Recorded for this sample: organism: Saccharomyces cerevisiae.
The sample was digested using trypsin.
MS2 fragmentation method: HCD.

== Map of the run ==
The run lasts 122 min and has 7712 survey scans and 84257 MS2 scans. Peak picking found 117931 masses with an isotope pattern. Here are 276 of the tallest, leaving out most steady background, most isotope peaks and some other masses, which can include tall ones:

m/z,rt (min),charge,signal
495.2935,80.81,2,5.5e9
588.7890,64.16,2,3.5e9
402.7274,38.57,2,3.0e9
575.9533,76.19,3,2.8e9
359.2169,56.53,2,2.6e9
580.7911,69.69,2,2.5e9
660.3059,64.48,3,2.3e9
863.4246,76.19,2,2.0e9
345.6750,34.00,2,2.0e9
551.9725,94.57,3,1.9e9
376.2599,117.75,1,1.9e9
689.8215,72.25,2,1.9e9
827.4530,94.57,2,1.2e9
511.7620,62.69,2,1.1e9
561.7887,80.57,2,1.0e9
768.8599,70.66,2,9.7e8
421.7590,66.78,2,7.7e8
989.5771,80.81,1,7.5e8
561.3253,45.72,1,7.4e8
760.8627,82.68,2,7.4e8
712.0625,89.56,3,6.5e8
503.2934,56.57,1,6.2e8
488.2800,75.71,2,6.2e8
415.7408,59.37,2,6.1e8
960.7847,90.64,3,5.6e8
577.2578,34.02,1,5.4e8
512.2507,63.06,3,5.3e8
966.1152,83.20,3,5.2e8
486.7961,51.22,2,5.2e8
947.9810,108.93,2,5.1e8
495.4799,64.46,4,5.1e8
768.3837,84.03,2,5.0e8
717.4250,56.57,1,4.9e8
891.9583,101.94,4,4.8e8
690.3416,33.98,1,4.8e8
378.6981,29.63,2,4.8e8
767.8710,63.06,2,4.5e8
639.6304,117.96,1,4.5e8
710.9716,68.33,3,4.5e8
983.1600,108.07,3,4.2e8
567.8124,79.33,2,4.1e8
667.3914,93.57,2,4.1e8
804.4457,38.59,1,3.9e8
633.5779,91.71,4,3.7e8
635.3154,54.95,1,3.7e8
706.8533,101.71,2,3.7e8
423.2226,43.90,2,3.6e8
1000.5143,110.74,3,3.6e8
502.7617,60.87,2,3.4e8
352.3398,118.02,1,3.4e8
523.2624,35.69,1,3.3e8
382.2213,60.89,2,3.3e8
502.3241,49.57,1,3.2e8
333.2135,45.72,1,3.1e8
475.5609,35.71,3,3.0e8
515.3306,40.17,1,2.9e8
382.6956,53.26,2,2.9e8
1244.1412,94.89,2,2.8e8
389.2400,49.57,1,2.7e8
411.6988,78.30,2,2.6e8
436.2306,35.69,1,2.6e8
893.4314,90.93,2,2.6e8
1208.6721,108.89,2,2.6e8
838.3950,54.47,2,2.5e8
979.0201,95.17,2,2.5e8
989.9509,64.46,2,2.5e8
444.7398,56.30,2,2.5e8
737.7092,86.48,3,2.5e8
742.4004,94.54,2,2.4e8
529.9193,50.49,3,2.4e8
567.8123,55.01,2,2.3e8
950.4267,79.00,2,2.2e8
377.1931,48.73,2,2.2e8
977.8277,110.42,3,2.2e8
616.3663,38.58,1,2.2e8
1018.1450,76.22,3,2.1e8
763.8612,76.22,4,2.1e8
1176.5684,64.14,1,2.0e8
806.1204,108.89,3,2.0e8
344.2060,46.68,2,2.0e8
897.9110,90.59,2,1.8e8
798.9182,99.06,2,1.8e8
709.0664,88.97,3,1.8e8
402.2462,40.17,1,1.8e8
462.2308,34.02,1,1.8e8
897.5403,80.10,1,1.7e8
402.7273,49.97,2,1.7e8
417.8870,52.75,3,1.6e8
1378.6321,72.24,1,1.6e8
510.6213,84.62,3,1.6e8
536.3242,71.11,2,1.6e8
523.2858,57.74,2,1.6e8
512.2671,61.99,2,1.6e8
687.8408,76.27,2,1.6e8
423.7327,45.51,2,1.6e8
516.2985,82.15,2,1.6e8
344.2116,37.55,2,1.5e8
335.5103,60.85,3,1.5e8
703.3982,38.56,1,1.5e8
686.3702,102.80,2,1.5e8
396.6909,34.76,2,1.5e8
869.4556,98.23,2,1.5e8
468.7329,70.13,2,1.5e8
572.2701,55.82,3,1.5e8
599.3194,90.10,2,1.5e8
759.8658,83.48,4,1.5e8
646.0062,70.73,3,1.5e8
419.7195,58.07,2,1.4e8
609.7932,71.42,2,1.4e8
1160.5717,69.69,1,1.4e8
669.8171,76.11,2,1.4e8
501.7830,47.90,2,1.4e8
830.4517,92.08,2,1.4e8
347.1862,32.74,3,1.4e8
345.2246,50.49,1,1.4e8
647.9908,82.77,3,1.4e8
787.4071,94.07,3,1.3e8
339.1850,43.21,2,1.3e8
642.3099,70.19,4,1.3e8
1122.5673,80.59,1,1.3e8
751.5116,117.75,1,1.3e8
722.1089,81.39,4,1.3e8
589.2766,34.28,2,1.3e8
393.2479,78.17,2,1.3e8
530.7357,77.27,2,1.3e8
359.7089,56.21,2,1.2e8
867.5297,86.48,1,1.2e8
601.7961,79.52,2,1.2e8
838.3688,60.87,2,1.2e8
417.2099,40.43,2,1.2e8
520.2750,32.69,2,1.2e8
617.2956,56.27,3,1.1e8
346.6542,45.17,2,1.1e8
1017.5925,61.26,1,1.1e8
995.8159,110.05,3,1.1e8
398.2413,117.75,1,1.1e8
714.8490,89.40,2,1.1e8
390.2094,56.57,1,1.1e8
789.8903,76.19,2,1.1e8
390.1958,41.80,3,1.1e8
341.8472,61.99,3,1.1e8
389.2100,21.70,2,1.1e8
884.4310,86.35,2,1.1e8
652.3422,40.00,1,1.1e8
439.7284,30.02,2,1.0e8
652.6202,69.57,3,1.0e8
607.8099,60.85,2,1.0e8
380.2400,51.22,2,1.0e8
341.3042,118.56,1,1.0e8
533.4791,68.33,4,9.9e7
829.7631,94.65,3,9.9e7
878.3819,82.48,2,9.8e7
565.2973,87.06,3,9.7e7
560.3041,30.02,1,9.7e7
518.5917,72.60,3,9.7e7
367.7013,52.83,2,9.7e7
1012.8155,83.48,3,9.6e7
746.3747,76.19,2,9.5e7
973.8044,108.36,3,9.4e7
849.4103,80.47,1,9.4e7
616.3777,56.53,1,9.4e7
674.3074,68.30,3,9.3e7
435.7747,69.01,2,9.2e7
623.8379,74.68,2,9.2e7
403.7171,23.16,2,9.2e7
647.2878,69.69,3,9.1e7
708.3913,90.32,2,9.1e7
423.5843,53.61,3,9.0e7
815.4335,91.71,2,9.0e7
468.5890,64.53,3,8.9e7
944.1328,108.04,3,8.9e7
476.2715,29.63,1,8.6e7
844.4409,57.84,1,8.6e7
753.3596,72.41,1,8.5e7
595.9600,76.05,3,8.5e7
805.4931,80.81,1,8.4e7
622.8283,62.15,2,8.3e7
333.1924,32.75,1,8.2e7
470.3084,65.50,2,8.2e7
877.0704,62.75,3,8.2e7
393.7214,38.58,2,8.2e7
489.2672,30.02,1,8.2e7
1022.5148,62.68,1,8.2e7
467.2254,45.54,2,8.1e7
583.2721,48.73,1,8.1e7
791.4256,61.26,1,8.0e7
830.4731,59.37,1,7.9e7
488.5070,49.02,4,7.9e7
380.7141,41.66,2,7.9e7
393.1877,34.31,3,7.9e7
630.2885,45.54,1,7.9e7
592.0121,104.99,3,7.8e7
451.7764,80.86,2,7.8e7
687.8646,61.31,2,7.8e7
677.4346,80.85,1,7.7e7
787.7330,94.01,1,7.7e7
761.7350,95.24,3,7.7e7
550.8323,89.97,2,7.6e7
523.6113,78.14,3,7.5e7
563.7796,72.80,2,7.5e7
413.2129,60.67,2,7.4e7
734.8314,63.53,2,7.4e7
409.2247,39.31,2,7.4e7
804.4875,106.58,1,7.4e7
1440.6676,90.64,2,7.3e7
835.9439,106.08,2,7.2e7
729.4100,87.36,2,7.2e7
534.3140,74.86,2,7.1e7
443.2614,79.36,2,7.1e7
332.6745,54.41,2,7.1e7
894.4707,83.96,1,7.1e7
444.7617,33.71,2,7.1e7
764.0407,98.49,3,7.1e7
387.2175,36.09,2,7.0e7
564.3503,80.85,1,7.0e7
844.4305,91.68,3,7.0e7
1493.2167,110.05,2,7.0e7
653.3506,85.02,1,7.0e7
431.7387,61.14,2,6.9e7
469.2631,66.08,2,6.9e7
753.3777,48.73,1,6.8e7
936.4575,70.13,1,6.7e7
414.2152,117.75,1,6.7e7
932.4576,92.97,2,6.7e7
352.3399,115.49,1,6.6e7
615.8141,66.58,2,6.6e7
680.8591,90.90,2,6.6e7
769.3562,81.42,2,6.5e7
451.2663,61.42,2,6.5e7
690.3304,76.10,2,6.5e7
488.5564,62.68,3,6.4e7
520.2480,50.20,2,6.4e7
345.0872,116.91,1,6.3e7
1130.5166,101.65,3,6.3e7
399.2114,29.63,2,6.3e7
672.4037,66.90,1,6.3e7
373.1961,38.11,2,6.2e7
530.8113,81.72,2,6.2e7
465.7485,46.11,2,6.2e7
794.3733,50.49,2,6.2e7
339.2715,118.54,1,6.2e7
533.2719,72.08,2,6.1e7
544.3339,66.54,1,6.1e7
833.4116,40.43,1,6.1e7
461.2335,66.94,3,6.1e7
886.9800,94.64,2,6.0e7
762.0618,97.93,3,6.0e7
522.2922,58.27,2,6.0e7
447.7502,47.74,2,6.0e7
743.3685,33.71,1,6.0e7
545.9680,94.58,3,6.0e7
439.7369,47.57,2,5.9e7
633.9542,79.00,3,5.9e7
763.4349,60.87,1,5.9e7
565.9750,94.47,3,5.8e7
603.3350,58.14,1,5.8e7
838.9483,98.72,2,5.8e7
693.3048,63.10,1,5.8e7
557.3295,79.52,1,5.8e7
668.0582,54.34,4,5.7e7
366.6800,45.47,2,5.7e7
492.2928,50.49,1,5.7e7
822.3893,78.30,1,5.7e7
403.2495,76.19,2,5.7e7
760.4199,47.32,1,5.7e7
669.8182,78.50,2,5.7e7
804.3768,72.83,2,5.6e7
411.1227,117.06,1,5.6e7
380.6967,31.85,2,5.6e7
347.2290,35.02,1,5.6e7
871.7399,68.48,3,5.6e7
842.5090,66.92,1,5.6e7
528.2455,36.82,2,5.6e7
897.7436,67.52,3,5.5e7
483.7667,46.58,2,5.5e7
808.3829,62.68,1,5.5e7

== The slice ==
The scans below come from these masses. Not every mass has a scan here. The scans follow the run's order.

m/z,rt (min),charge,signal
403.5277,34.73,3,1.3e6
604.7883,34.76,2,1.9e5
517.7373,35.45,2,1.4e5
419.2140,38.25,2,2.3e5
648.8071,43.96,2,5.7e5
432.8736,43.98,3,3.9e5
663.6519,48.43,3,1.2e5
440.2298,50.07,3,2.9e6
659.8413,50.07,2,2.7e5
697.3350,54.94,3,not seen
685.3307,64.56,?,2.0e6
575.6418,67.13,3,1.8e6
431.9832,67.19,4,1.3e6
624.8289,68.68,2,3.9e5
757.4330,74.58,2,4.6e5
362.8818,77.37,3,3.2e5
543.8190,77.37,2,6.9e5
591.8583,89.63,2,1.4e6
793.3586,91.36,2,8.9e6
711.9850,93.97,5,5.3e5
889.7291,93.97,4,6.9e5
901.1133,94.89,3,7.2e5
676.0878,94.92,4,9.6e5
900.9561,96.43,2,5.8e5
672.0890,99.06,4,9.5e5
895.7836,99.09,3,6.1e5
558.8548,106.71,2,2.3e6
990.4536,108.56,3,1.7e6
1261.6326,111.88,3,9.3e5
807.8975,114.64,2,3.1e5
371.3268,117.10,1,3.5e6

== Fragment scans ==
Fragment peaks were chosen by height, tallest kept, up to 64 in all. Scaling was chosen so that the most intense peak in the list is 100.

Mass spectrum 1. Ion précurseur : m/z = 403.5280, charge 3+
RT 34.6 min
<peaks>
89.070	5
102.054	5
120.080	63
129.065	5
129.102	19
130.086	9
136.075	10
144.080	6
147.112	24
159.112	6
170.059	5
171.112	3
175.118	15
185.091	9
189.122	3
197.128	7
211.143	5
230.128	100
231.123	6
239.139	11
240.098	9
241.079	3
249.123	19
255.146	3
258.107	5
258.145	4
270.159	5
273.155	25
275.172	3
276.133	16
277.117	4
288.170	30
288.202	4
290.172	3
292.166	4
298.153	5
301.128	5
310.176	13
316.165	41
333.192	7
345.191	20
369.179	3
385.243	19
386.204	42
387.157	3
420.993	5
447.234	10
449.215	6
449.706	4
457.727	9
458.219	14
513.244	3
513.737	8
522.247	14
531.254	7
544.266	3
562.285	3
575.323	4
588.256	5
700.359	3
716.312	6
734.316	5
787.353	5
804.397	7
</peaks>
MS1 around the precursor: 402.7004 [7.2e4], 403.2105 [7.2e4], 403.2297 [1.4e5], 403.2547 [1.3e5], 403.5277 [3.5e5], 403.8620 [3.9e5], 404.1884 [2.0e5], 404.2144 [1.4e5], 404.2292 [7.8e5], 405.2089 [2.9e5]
Peak labels:
120.080 imm F
288.170 y4++
147.112 y1
129.102 y1-H2O
249.123 a2
458.219 y7-NH3++
522.247 y8-H2O++
310.176 y2
447.234 y3
136.075 imm Y
457.727 y7-H2O++
130.086 y1-NH3
804.397 y6
531.254 y8++
102.054 imm E
277.117 b2
575.323 y4
292.166 y2-H2O
Best hit: FEQNDKHYK
Posterior probability: 0.99

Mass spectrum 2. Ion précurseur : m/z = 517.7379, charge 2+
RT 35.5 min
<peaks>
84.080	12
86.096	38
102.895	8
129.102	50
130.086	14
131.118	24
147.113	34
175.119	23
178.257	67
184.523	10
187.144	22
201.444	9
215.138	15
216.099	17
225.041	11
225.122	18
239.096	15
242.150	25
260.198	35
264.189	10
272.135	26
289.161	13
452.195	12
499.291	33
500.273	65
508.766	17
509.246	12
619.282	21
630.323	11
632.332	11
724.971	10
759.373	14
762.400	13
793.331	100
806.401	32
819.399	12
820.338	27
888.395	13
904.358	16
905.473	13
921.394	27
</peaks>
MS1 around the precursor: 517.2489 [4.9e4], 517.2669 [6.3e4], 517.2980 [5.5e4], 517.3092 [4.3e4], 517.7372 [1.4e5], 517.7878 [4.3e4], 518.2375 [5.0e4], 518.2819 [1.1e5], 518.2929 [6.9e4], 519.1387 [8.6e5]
Peak labels:
793.331 y6
86.096 imm L/I
921.394 y7
272.135 y2-NH3
242.150 b2
175.119 y1
619.282 y5
225.122 b2-NH3
904.358 y7-NH3
289.161 y2
452.195 y7-H2O++
Best hit: LQC[+71.0371]SNENR
Posterior probability: 0.90

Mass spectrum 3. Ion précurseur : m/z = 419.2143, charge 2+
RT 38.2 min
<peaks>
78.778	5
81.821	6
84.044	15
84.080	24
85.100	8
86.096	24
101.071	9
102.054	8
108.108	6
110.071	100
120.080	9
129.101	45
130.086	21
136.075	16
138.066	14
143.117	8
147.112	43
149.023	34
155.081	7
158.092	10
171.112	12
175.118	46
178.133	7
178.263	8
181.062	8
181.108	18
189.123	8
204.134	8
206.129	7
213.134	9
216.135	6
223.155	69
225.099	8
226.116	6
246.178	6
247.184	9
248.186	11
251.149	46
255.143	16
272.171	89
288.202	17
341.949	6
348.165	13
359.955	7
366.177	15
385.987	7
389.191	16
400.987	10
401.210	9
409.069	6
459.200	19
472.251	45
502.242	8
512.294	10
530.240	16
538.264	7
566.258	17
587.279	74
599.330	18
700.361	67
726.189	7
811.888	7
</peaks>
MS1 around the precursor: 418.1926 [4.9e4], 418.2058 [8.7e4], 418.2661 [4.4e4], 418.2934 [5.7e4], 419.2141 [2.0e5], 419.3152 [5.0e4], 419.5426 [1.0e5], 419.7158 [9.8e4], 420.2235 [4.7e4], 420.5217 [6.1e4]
Peak labels:
110.071 imm H
272.171 y2
587.279 y5
223.155 a2
700.361 y6
175.118 y1
251.149 b2
472.251 y4
86.096 imm L/I
566.258 b5
255.143 y2-NH3
84.044 imm E-H2O
366.177 b3
348.165 b3-H2O
158.092 y1-NH3
401.210 y3
102.054 imm E
538.264 a5
Best hit: HLDAEPR
Posterior probability: 0.99

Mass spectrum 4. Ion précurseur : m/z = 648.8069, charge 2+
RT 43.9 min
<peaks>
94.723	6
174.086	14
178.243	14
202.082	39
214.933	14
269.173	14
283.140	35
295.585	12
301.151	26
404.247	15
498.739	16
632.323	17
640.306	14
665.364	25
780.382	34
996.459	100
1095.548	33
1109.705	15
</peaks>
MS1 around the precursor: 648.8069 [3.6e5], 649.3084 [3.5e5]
Peak labels:
996.459 y8
202.082 b2
283.140 b3-H2O
780.382 y6
1095.548 y9
301.151 b3
665.364 y5
498.739 y8++
404.247 y3
174.086 a2
640.306 precursor-NH3++
Best hit: NSVSEN(+0.98)NFKEK
Posterior probability: 0.95

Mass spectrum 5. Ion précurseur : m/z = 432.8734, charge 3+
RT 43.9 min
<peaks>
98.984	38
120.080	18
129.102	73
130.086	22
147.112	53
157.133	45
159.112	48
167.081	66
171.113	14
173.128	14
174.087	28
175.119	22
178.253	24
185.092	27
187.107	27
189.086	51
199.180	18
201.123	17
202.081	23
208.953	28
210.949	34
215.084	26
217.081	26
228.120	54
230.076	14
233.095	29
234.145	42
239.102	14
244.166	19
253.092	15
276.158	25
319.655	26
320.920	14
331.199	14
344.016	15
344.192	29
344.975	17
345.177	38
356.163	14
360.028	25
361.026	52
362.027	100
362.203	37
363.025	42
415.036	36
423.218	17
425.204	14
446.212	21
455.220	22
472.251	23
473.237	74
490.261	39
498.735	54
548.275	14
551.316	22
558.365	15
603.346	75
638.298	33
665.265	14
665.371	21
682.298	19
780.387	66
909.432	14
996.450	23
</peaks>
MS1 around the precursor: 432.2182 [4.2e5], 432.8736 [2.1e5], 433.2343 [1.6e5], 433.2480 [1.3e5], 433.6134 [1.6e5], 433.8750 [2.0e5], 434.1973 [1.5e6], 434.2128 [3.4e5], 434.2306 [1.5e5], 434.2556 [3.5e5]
The same neutral mass as scan 4, in a different charge state and at about the same time. Shared peaks include that scan's b2, y5, y6, y8 and y8++.
Peak labels:
129.102 y1-H2O
780.387 y6
498.735 y8++
147.112 y1
174.087 a2
276.158 y2
996.450 y8
202.081 b2
130.086 y1-NH3
551.316 y4
455.220 y7++
446.212 y7-H2O++
665.371 y5
120.080 imm F
909.432 y7
548.275 y9++
Best hit: NSVSEN(+0.98)NFKEK
Posterior probability: 0.85
Competing matches: NSVSENN(+0.98)FKEK [0.15]
Too few site-determining ions to place the modification firmly.

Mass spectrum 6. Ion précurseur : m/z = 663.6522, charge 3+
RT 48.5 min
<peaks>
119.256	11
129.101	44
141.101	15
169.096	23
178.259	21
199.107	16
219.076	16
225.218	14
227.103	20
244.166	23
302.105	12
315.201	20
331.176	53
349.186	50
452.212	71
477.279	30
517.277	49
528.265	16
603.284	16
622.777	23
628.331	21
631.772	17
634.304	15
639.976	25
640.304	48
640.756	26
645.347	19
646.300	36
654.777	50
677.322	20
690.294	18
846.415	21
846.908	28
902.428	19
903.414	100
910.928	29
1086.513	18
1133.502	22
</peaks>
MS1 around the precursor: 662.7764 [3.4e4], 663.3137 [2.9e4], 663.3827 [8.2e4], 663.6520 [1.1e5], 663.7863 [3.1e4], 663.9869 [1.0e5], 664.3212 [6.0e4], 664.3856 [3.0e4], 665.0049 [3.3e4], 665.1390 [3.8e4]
Peak labels:
903.414 y8
452.212 y8++
129.101 y1-H2O
910.928 y16++
169.096 b2
622.777 y11-H2O++
1133.502 y10
846.415 y15++
677.322 y6
902.428 y16-NH3++
1086.513 b10
631.772 y11++
528.265 int(PESTL)
141.101 a2
Best hit: APESTLKETEPENNNTSK
Posterior probability: 0.90

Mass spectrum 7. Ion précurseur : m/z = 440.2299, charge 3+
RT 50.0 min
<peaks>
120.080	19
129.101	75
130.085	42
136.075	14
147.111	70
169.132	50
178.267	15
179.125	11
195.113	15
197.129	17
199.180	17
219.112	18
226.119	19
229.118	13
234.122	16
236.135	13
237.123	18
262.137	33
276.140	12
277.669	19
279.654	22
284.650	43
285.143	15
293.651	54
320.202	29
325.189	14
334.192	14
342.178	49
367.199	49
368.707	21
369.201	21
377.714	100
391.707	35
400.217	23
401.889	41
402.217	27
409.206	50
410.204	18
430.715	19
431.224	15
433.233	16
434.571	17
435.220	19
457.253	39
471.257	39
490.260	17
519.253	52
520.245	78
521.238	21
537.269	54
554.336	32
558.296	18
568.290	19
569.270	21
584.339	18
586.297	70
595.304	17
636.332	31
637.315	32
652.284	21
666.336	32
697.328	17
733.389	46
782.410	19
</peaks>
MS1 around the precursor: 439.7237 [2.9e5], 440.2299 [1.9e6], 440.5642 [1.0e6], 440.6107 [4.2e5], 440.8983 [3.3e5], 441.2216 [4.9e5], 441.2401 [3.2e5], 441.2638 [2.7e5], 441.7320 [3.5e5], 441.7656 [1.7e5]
Peak labels:
520.245 y4-NH3
129.101 y1-H2O
147.111 y1
586.297 b5
293.651 b5++
537.269 y4
519.253 y4-H2O
409.206 y3
169.132 int(PV-CO)
342.178 b6++
367.199 y6++
733.389 y6
284.650 b5-H2O++
130.085 y1-NH3
401.889 y10+++
457.253 b4
391.707 b7++
262.137 y2
636.332 y5
569.270 b5-NH3
782.410 b7
120.080 imm F
568.290 b5-H2O
558.296 a5
197.129 int(PV)
285.143 b5-NH3++
325.189 int(PVQ)
Best hit: DGRKEPVQFDK
Posterior probability: 0.99

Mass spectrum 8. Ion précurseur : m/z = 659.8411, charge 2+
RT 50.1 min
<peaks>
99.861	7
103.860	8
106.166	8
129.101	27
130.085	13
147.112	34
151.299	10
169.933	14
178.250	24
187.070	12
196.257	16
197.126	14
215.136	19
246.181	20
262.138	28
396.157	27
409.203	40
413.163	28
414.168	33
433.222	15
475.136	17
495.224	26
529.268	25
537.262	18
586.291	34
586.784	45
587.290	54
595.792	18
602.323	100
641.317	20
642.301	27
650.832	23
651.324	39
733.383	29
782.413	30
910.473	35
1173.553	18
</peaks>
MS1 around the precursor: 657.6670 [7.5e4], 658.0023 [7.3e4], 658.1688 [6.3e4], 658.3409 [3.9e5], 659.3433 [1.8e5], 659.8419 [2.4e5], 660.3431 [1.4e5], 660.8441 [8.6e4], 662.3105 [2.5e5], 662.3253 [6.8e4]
Same neutral mass as scan 7, at another charge and at about the same time. The peaks in common include scan 7's b5, b7, y1, y2, y3, y4 and y6.
Peak labels:
602.323 y10++
587.290 b10++ isotope
586.784 b10++
409.203 y3
651.324 precursor-NH3++
910.473 b8
586.291 b5
147.112 y1
782.413 b7
733.383 y6
262.138 y2
129.101 y1-H2O
529.268 b9++
650.832 precursor-H2O++
537.262 y4
197.126 int(PV)
130.085 y1-NH3
Best hit: DGRKEPVQFDK
Posterior probability: 0.99

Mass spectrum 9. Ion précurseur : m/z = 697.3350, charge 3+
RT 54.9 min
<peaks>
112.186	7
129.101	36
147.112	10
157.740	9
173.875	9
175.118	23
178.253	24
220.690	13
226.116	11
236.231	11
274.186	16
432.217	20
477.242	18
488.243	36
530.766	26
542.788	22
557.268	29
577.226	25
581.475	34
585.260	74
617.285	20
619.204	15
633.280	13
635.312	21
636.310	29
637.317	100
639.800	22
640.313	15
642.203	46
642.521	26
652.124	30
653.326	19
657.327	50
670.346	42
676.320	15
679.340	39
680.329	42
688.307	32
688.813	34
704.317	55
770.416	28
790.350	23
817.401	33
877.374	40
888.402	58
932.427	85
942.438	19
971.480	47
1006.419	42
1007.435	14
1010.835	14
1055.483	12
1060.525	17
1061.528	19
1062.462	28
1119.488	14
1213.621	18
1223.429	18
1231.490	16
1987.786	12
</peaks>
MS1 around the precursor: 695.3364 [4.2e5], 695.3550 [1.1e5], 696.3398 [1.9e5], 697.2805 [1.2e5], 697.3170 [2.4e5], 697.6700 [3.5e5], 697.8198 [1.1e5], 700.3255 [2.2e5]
Peak labels:
657.327 b6
971.480 b9
1006.419 y10
877.374 y9
129.101 y1-H2O
770.416 b7
790.350 y8
542.788 b10++
617.285 y12++
432.217 b4
477.242 b9-H2O++
1213.621 b11
640.313 b6-NH3
1119.488 y11
147.112 y1
Best hit: RSSTPQISNIESTGSGGM(+15.99)HK
Posterior probability: 0.90

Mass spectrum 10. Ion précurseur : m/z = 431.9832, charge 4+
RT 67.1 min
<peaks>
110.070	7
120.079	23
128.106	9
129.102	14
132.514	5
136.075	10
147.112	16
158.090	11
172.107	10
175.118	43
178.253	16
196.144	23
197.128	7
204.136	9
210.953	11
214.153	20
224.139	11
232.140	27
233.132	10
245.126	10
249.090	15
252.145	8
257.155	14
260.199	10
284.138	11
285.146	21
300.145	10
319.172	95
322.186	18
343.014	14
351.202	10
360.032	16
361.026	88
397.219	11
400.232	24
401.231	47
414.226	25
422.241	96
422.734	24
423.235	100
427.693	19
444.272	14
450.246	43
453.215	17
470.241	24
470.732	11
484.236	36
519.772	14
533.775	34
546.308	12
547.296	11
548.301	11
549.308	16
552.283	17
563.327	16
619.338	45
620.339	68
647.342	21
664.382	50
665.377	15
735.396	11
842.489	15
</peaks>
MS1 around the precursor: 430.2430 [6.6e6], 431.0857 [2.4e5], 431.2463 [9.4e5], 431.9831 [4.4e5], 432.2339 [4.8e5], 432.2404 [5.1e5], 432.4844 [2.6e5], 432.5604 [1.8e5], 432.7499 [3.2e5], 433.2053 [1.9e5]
Peak labels:
319.172 y3
175.118 y1
450.246 y12+++
484.236 b8++
533.775 b9++
232.140 y2
647.342 b11++
427.693 b7++
249.090 b2
546.308 y5
158.090 y1-NH3
110.070 imm H
Best hit: TM(+15.99)KPDQHLVINISGR
Posterior probability: 0.99

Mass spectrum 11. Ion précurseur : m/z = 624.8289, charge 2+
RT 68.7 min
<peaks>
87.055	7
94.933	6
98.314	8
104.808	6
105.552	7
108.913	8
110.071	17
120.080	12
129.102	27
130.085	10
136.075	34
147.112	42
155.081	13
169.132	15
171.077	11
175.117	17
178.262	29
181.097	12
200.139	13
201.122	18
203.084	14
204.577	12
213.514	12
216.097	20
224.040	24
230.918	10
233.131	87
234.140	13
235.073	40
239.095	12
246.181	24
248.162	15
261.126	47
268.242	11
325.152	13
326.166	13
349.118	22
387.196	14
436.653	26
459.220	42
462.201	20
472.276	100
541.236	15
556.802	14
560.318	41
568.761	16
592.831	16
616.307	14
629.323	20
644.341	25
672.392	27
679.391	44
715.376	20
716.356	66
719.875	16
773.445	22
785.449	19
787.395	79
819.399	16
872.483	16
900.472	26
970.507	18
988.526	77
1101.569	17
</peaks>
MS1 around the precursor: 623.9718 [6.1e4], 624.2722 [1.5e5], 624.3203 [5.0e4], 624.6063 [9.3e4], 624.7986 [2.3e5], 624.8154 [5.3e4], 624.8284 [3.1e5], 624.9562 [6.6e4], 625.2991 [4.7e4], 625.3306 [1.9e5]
Peak labels:
472.276 y4
233.131 a2
988.526 y9
261.126 b2
147.112 y1
672.392 y6
129.102 y1-H2O
246.181 y2
773.445 y7
592.831 precursor-CH4SO++
616.307 precursor-NH3++
130.085 y1-NH3
Best hit: M(+15.99)LSQTSIPEVK
Posterior probability: 0.99

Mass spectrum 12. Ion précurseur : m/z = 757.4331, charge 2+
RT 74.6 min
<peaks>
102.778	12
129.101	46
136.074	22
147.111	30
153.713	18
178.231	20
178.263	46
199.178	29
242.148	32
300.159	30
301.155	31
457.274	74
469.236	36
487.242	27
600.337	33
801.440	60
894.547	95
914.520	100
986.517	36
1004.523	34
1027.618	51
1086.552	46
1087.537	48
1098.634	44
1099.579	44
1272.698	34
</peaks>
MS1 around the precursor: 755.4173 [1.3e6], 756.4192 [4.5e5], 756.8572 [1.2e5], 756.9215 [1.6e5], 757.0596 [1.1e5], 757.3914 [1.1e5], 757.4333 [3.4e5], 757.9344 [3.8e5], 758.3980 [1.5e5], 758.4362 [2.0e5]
Peak labels:
914.520 y8
457.274 y4
801.440 y7
1027.618 y9
129.101 y1-H2O
1098.634 y10
469.236 b6-H2O
1272.698 y12
600.337 b7
242.148 b3
147.111 y1
487.242 b6
Best hit: GALSSAILSEKPNVK
Posterior probability: 0.99

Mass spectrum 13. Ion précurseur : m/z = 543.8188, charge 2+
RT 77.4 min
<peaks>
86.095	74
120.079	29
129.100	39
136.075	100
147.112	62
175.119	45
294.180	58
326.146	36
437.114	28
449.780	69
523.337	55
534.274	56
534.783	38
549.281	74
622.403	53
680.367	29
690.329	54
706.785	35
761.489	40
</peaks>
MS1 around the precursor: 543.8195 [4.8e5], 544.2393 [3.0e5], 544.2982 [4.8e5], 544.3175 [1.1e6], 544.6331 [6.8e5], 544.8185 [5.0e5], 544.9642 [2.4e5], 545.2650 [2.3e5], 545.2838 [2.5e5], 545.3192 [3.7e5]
Peak labels:
549.281 b5-H2O
86.095 imm L/I
449.780 y7++
147.112 y1
294.180 y2
761.489 y6
129.100 y1-H2O
326.146 b3
680.367 b6
120.079 imm F
Best hit: TSHIQLIFK
Posterior probability: 0.99

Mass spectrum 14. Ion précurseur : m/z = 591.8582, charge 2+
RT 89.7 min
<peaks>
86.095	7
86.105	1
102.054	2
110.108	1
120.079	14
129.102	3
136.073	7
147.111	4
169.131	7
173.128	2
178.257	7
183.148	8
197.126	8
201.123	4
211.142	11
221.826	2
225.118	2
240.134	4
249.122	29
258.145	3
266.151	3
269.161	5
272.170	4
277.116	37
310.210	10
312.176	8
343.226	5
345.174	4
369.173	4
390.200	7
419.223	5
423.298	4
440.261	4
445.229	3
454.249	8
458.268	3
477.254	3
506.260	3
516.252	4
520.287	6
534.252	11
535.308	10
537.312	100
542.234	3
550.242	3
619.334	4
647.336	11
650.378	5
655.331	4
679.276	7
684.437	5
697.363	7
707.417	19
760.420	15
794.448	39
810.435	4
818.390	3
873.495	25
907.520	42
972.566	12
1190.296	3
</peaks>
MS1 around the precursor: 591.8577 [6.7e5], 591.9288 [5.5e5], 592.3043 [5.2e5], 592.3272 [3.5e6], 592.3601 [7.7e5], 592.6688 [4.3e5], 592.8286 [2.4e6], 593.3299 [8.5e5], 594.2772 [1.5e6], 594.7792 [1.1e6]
Peak labels:
873.495 y8
760.420 y7
972.566 y9
211.142 b2
647.336 y6
534.252 y5
310.210 b3
535.308 y10++
183.148 a2
86.095 imm L/I
419.223 y4
423.298 b4
147.111 y1
129.102 y1-H2O
Best hit: LPVLILDNGTK
Posterior probability: 0.99

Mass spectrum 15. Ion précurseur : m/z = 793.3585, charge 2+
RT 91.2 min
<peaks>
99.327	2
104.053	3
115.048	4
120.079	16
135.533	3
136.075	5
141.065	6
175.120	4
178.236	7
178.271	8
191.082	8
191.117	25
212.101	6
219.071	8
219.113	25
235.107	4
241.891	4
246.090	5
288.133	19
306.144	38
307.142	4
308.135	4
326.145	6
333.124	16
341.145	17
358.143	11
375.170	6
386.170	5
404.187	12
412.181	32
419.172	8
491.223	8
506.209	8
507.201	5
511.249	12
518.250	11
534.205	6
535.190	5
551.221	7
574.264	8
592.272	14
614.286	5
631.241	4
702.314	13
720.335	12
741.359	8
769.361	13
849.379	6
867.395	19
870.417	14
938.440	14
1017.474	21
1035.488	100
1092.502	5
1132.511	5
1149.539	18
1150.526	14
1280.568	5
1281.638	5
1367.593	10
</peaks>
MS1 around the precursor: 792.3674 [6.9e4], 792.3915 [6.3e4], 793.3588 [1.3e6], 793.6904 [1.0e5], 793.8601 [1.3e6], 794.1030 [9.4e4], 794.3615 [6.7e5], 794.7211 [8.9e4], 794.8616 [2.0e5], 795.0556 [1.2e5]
Peak labels:
1035.488 y9
306.144 b3
191.117 a2
219.113 b2
1017.474 y9-H2O
867.395 y7
288.133 b3-H2O
1149.539 y10
120.079 imm F
333.124 int(SMN)
592.272 y5
938.440 y8
702.314 y6-H2O
404.187 y3
720.335 y6
518.250 y9++
1367.593 y12
574.264 y5-H2O
491.223 y4
419.172 b4-H2O
551.221 b5
326.145 int(TSH)
849.379 y7-H2O
534.205 b5-NH3
212.101 int(NP)
1132.511 y10-NH3
246.090 int(MN)
1280.568 y11
308.135 int(TSH-H2O)
235.107 int(FS)
104.053 imm M
Best hit: AFSMNPAFQTSHTF
Posterior probability: 0.99

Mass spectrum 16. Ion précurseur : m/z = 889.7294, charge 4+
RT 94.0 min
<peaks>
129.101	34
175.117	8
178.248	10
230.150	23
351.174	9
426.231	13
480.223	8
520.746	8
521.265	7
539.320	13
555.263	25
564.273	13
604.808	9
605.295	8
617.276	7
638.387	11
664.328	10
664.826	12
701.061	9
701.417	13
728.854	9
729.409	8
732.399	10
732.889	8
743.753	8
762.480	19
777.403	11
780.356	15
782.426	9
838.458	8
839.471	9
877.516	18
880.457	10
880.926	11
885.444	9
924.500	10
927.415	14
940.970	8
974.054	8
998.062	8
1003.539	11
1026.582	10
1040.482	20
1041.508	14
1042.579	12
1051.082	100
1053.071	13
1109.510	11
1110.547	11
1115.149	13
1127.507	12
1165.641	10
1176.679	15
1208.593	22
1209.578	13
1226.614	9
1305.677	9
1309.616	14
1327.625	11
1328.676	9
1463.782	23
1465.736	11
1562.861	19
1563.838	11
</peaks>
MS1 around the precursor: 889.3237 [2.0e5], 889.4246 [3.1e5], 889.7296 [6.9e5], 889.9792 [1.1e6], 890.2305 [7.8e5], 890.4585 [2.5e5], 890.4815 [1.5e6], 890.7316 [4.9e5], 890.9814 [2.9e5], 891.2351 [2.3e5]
Peak labels:
1051.082 y20++
555.263 b10-H2O++
1463.782 y13
230.150 int(TK)
1208.593 b11-H2O
1040.482 b9
1562.861 y14
762.480 y6
877.516 y7
780.356 b7
1176.679 y10
927.415 b8
1309.616 b12-H2O
564.273 b10++
426.231 int(PGVTA)
1115.149 y21++
539.320 int(PGVTAI)
1127.507 b10
664.826 b12++ isotope
1042.579 y20-NH3++
1327.625 b12
1109.510 b10-H2O
1165.641 y22++
732.399 y13++
924.500 y17++
664.328 b12++
701.061 y20+++
1226.614 b11
351.174 b4
839.471 y24+++
520.746 b9++
940.970 b18++
175.117 y1
743.753 y21+++
974.054 y18++
480.223 b5
838.458 y15++
617.276 b6
Best hit: AAAHEHYFLSVTKPGVTAIVGTEGNKDTFLILR
Posterior probability: 0.99

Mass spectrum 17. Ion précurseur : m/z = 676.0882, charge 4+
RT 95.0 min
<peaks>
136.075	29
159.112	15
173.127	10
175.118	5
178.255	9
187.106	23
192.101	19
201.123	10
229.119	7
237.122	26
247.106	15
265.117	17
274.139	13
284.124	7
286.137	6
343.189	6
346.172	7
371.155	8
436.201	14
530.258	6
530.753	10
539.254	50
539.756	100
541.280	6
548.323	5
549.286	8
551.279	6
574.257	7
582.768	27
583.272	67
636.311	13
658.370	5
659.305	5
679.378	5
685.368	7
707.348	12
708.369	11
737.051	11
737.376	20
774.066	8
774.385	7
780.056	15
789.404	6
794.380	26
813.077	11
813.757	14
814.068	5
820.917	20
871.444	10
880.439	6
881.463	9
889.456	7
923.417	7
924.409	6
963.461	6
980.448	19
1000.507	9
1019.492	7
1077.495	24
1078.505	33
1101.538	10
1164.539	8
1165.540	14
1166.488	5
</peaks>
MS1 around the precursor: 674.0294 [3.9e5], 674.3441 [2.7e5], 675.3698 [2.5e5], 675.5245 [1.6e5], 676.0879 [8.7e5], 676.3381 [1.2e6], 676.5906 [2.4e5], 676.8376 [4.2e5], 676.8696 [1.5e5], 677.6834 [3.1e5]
Peak labels:
136.075 imm Y
237.122 a2
1077.495 b19++
820.917 y14++
265.117 b2
247.106 b2-H2O
780.056 y20+++
737.051 y19+++
813.077 y21+++
871.444 y7
1101.538 y9
1000.507 y8
346.172 b3-H2O
889.456 y15++
685.368 y5
286.137 int(VEG)
343.189 y5++
880.439 y15-H2O++
551.279 y9++
548.323 y4
175.118 y1
Best hit: YTVEGVQFHPESILTEEGHLM(+15.99)IR
Posterior probability: 0.99

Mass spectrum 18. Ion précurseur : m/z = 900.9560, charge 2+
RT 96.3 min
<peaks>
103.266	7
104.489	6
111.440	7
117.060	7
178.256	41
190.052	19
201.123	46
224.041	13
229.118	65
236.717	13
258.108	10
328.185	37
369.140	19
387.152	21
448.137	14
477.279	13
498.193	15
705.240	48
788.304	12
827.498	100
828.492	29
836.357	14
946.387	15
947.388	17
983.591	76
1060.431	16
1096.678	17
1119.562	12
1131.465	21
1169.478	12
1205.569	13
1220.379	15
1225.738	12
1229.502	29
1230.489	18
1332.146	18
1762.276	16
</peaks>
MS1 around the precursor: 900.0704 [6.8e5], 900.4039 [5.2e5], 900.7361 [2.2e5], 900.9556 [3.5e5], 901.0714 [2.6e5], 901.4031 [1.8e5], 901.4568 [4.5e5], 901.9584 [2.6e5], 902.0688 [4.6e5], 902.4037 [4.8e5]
Peak labels:
827.498 y9
983.591 y11
705.240 b5
387.152 int(EEQ)
190.052 b1
369.140 int(EEQ-H2O)
1096.678 y12
448.137 b3
1225.738 y13
Best hit: (+42.01)-M(+15.99)EEQEIGVPAASLAGIK
Posterior probability: 0.90

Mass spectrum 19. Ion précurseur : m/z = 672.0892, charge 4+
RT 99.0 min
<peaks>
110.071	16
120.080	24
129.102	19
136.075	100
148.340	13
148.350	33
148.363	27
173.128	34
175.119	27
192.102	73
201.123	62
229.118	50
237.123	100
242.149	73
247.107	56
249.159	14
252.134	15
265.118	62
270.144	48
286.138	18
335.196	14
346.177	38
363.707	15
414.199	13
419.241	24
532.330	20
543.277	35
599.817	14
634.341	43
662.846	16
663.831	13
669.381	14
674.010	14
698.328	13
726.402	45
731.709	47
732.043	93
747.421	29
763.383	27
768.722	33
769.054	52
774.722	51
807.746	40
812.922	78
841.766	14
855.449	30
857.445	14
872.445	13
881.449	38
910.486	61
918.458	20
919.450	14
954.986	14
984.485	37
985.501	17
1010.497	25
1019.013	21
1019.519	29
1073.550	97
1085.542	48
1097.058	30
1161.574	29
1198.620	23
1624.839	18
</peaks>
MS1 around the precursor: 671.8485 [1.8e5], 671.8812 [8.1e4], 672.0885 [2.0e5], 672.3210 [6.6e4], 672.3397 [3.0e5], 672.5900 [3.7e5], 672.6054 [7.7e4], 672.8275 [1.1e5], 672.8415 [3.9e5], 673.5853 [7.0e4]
Against scan 17, the neutral mass is about 16.00 Da lighter. Shared peaks include that scan's b2 and y1. Shifted by that mass, divided by the ion's charge: that scan's y4 to 532.330, y5 to 669.381, y5++ to 335.196, y7 to 855.449, y9 to 1085.542.
Peak labels:
136.075 imm Y
237.123 a2
732.043 y19+++ isotope
812.922 y14++
265.118 b2
201.123 int(TV)
247.107 b2-H2O
774.722 y20+++
229.118 int(VE)
1085.542 y9
731.709 y19+++
726.402 y6
807.746 y21+++
346.177 b3-H2O
881.449 y15++
984.485 y8
543.277 y9++
173.128 int(TV-CO)
1097.058 y19++
855.449 y7
1019.519 y17++ isotope
1161.574 y20++
175.119 y1
1010.497 y17-NH3++
419.241 y3
120.080 imm F
1198.620 y10
1019.013 y17++
532.330 y4
1624.839 y14
286.138 int(VEG)
110.071 imm H
363.707 y6++
954.986 y16++
335.196 y5++
599.817 y10++
669.381 y5
872.445 y15-H2O++
414.199 int(EGVQ)
Best hit: YTVEGVQFHPESILTEEGHLMIR
Posterior probability: 0.99

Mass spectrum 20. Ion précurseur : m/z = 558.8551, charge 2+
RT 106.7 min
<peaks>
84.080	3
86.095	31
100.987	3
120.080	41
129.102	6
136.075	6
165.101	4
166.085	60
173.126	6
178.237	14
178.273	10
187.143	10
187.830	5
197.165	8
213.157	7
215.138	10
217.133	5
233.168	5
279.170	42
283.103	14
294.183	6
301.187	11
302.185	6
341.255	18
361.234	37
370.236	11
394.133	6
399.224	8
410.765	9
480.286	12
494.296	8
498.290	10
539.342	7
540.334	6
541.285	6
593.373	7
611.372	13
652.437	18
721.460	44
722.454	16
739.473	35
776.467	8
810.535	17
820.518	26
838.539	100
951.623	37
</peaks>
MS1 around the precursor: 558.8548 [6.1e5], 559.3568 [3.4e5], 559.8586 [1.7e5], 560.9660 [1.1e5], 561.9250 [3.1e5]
Peak labels:
838.539 b8
166.085 y1
721.460 b7-H2O
279.170 y2
120.080 imm F
361.234 b7-H2O++
951.623 b9
739.473 b7
86.095 imm L/I
820.518 b8-H2O
341.255 b3
652.437 b6
722.454 b7-NH3
611.372 int(PTLSVL)
370.236 b7++
498.290 int(PTLSV)
187.143 int(TL-CO)
215.138 int(TL)
410.765 b8-H2O++
399.224 int(PTLS)
776.467 y7
84.080 imm K-NH3
Best hit: KVLPTLSVLF
Posterior probability: 0.99

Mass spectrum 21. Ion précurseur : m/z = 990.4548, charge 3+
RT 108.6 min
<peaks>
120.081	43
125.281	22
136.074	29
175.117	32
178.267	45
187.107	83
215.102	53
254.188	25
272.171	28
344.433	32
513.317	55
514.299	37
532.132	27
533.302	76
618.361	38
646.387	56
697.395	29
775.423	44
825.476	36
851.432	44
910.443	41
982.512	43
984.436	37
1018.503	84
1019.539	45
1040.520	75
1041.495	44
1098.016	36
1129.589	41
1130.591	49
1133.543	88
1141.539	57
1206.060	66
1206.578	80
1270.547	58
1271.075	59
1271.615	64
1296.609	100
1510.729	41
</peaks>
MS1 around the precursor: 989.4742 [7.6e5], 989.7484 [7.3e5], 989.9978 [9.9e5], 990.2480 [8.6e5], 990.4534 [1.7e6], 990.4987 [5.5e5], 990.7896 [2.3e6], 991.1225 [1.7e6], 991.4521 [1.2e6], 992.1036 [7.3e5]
Peak labels: none made
Best hit: no reliable match

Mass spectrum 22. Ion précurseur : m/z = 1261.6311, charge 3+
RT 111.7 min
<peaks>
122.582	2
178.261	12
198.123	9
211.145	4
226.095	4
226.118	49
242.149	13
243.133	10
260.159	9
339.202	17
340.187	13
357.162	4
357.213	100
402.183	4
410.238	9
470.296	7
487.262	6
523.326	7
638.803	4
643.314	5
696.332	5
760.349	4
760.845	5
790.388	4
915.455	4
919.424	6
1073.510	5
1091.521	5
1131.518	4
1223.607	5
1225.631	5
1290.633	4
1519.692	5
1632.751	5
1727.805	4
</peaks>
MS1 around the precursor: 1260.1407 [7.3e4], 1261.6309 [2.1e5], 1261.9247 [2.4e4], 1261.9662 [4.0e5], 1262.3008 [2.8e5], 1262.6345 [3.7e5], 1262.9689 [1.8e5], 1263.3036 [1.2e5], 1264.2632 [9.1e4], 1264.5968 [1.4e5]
Peak labels:
357.213 y3
226.118 int(PQ)
339.202 y3-H2O
340.187 y3-NH3
242.149 y2-H2O
243.133 y2-NH3
260.159 y2
410.238 int(PLQA)
198.123 int(PQ-CO)
523.326 int(PLQAL)
470.296 y4
919.424 b8
1091.521 b10
1073.510 b10-H2O
1632.751 b15
1519.692 b14
643.314 b6
1131.518 b11-NH3
790.388 b7
211.145 int(PL)
402.183 b4
Best hit: IGC[+71.0371]GLQFETAGNQELLM[+15.9949]LQQGLDADGNPLQALPQL
Posterior probability: 0.90

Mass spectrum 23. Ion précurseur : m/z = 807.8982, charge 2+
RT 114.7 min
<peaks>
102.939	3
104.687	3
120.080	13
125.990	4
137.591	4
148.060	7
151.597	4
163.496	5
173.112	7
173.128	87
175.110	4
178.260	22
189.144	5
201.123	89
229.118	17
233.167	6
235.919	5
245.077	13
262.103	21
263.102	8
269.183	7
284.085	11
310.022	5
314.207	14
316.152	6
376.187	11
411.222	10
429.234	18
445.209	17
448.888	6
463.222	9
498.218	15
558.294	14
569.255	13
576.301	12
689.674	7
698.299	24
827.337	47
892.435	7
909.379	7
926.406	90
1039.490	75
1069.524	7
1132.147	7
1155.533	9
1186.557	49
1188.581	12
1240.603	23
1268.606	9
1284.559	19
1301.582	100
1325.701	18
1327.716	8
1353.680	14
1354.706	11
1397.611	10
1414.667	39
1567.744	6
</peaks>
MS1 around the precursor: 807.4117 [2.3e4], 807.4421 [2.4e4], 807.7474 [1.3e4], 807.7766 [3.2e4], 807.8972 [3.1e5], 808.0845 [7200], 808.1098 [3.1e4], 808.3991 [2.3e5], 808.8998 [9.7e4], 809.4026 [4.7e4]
Peak labels: none made
Best hit: unassigned

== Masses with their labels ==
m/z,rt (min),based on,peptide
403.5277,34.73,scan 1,FEQNDKHYK
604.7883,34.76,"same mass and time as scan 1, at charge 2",FEQNDKHYK
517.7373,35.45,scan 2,LQC[+71.0371]SNENR
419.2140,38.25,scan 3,HLDAEPR
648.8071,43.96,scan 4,NSVSEN(+0.98)NFKEK
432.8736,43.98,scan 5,NSVSEN(+0.98)NFKEK (site uncertain)
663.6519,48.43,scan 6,APESTLKETEPENNNTSK
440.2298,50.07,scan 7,DGRKEPVQFDK
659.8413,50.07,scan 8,DGRKEPVQFDK
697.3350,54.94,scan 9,RSSTPQISNIESTGSGGM(+15.99)HK
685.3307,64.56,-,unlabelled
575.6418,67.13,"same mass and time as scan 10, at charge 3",TM(+15.99)KPDQHLVINISGR
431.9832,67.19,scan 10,TM(+15.99)KPDQHLVINISGR
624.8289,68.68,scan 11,M(+15.99)LSQTSIPEVK
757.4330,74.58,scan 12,GALSSAILSEKPNVK
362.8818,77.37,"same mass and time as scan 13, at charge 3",TSHIQLIFK
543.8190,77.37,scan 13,TSHIQLIFK
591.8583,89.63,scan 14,LPVLILDNGTK
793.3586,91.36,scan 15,AFSMNPAFQTSHTF
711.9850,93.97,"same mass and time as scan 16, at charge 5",AAAHEHYFLSVTKPGVTAIVGTEGNKDTFLILR
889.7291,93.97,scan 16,AAAHEHYFLSVTKPGVTAIVGTEGNKDTFLILR
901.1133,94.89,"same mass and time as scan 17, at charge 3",YTVEGVQFHPESILTEEGHLM(+15.99)IR
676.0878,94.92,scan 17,YTVEGVQFHPESILTEEGHLM(+15.99)IR
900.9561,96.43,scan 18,(+42.01)-M(+15.99)EEQEIGVPAASLAGIK
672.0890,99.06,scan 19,YTVEGVQFHPESILTEEGHLMIR
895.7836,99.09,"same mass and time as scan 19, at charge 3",YTVEGVQFHPESILTEEGHLMIR
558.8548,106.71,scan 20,KVLPTLSVLF
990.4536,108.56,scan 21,unlabelled
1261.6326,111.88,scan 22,IGC[+71.0371]GLQFETAGNQELLM[+15.9949]LQQGLDADGNPLQALPQL
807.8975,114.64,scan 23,unlabelled
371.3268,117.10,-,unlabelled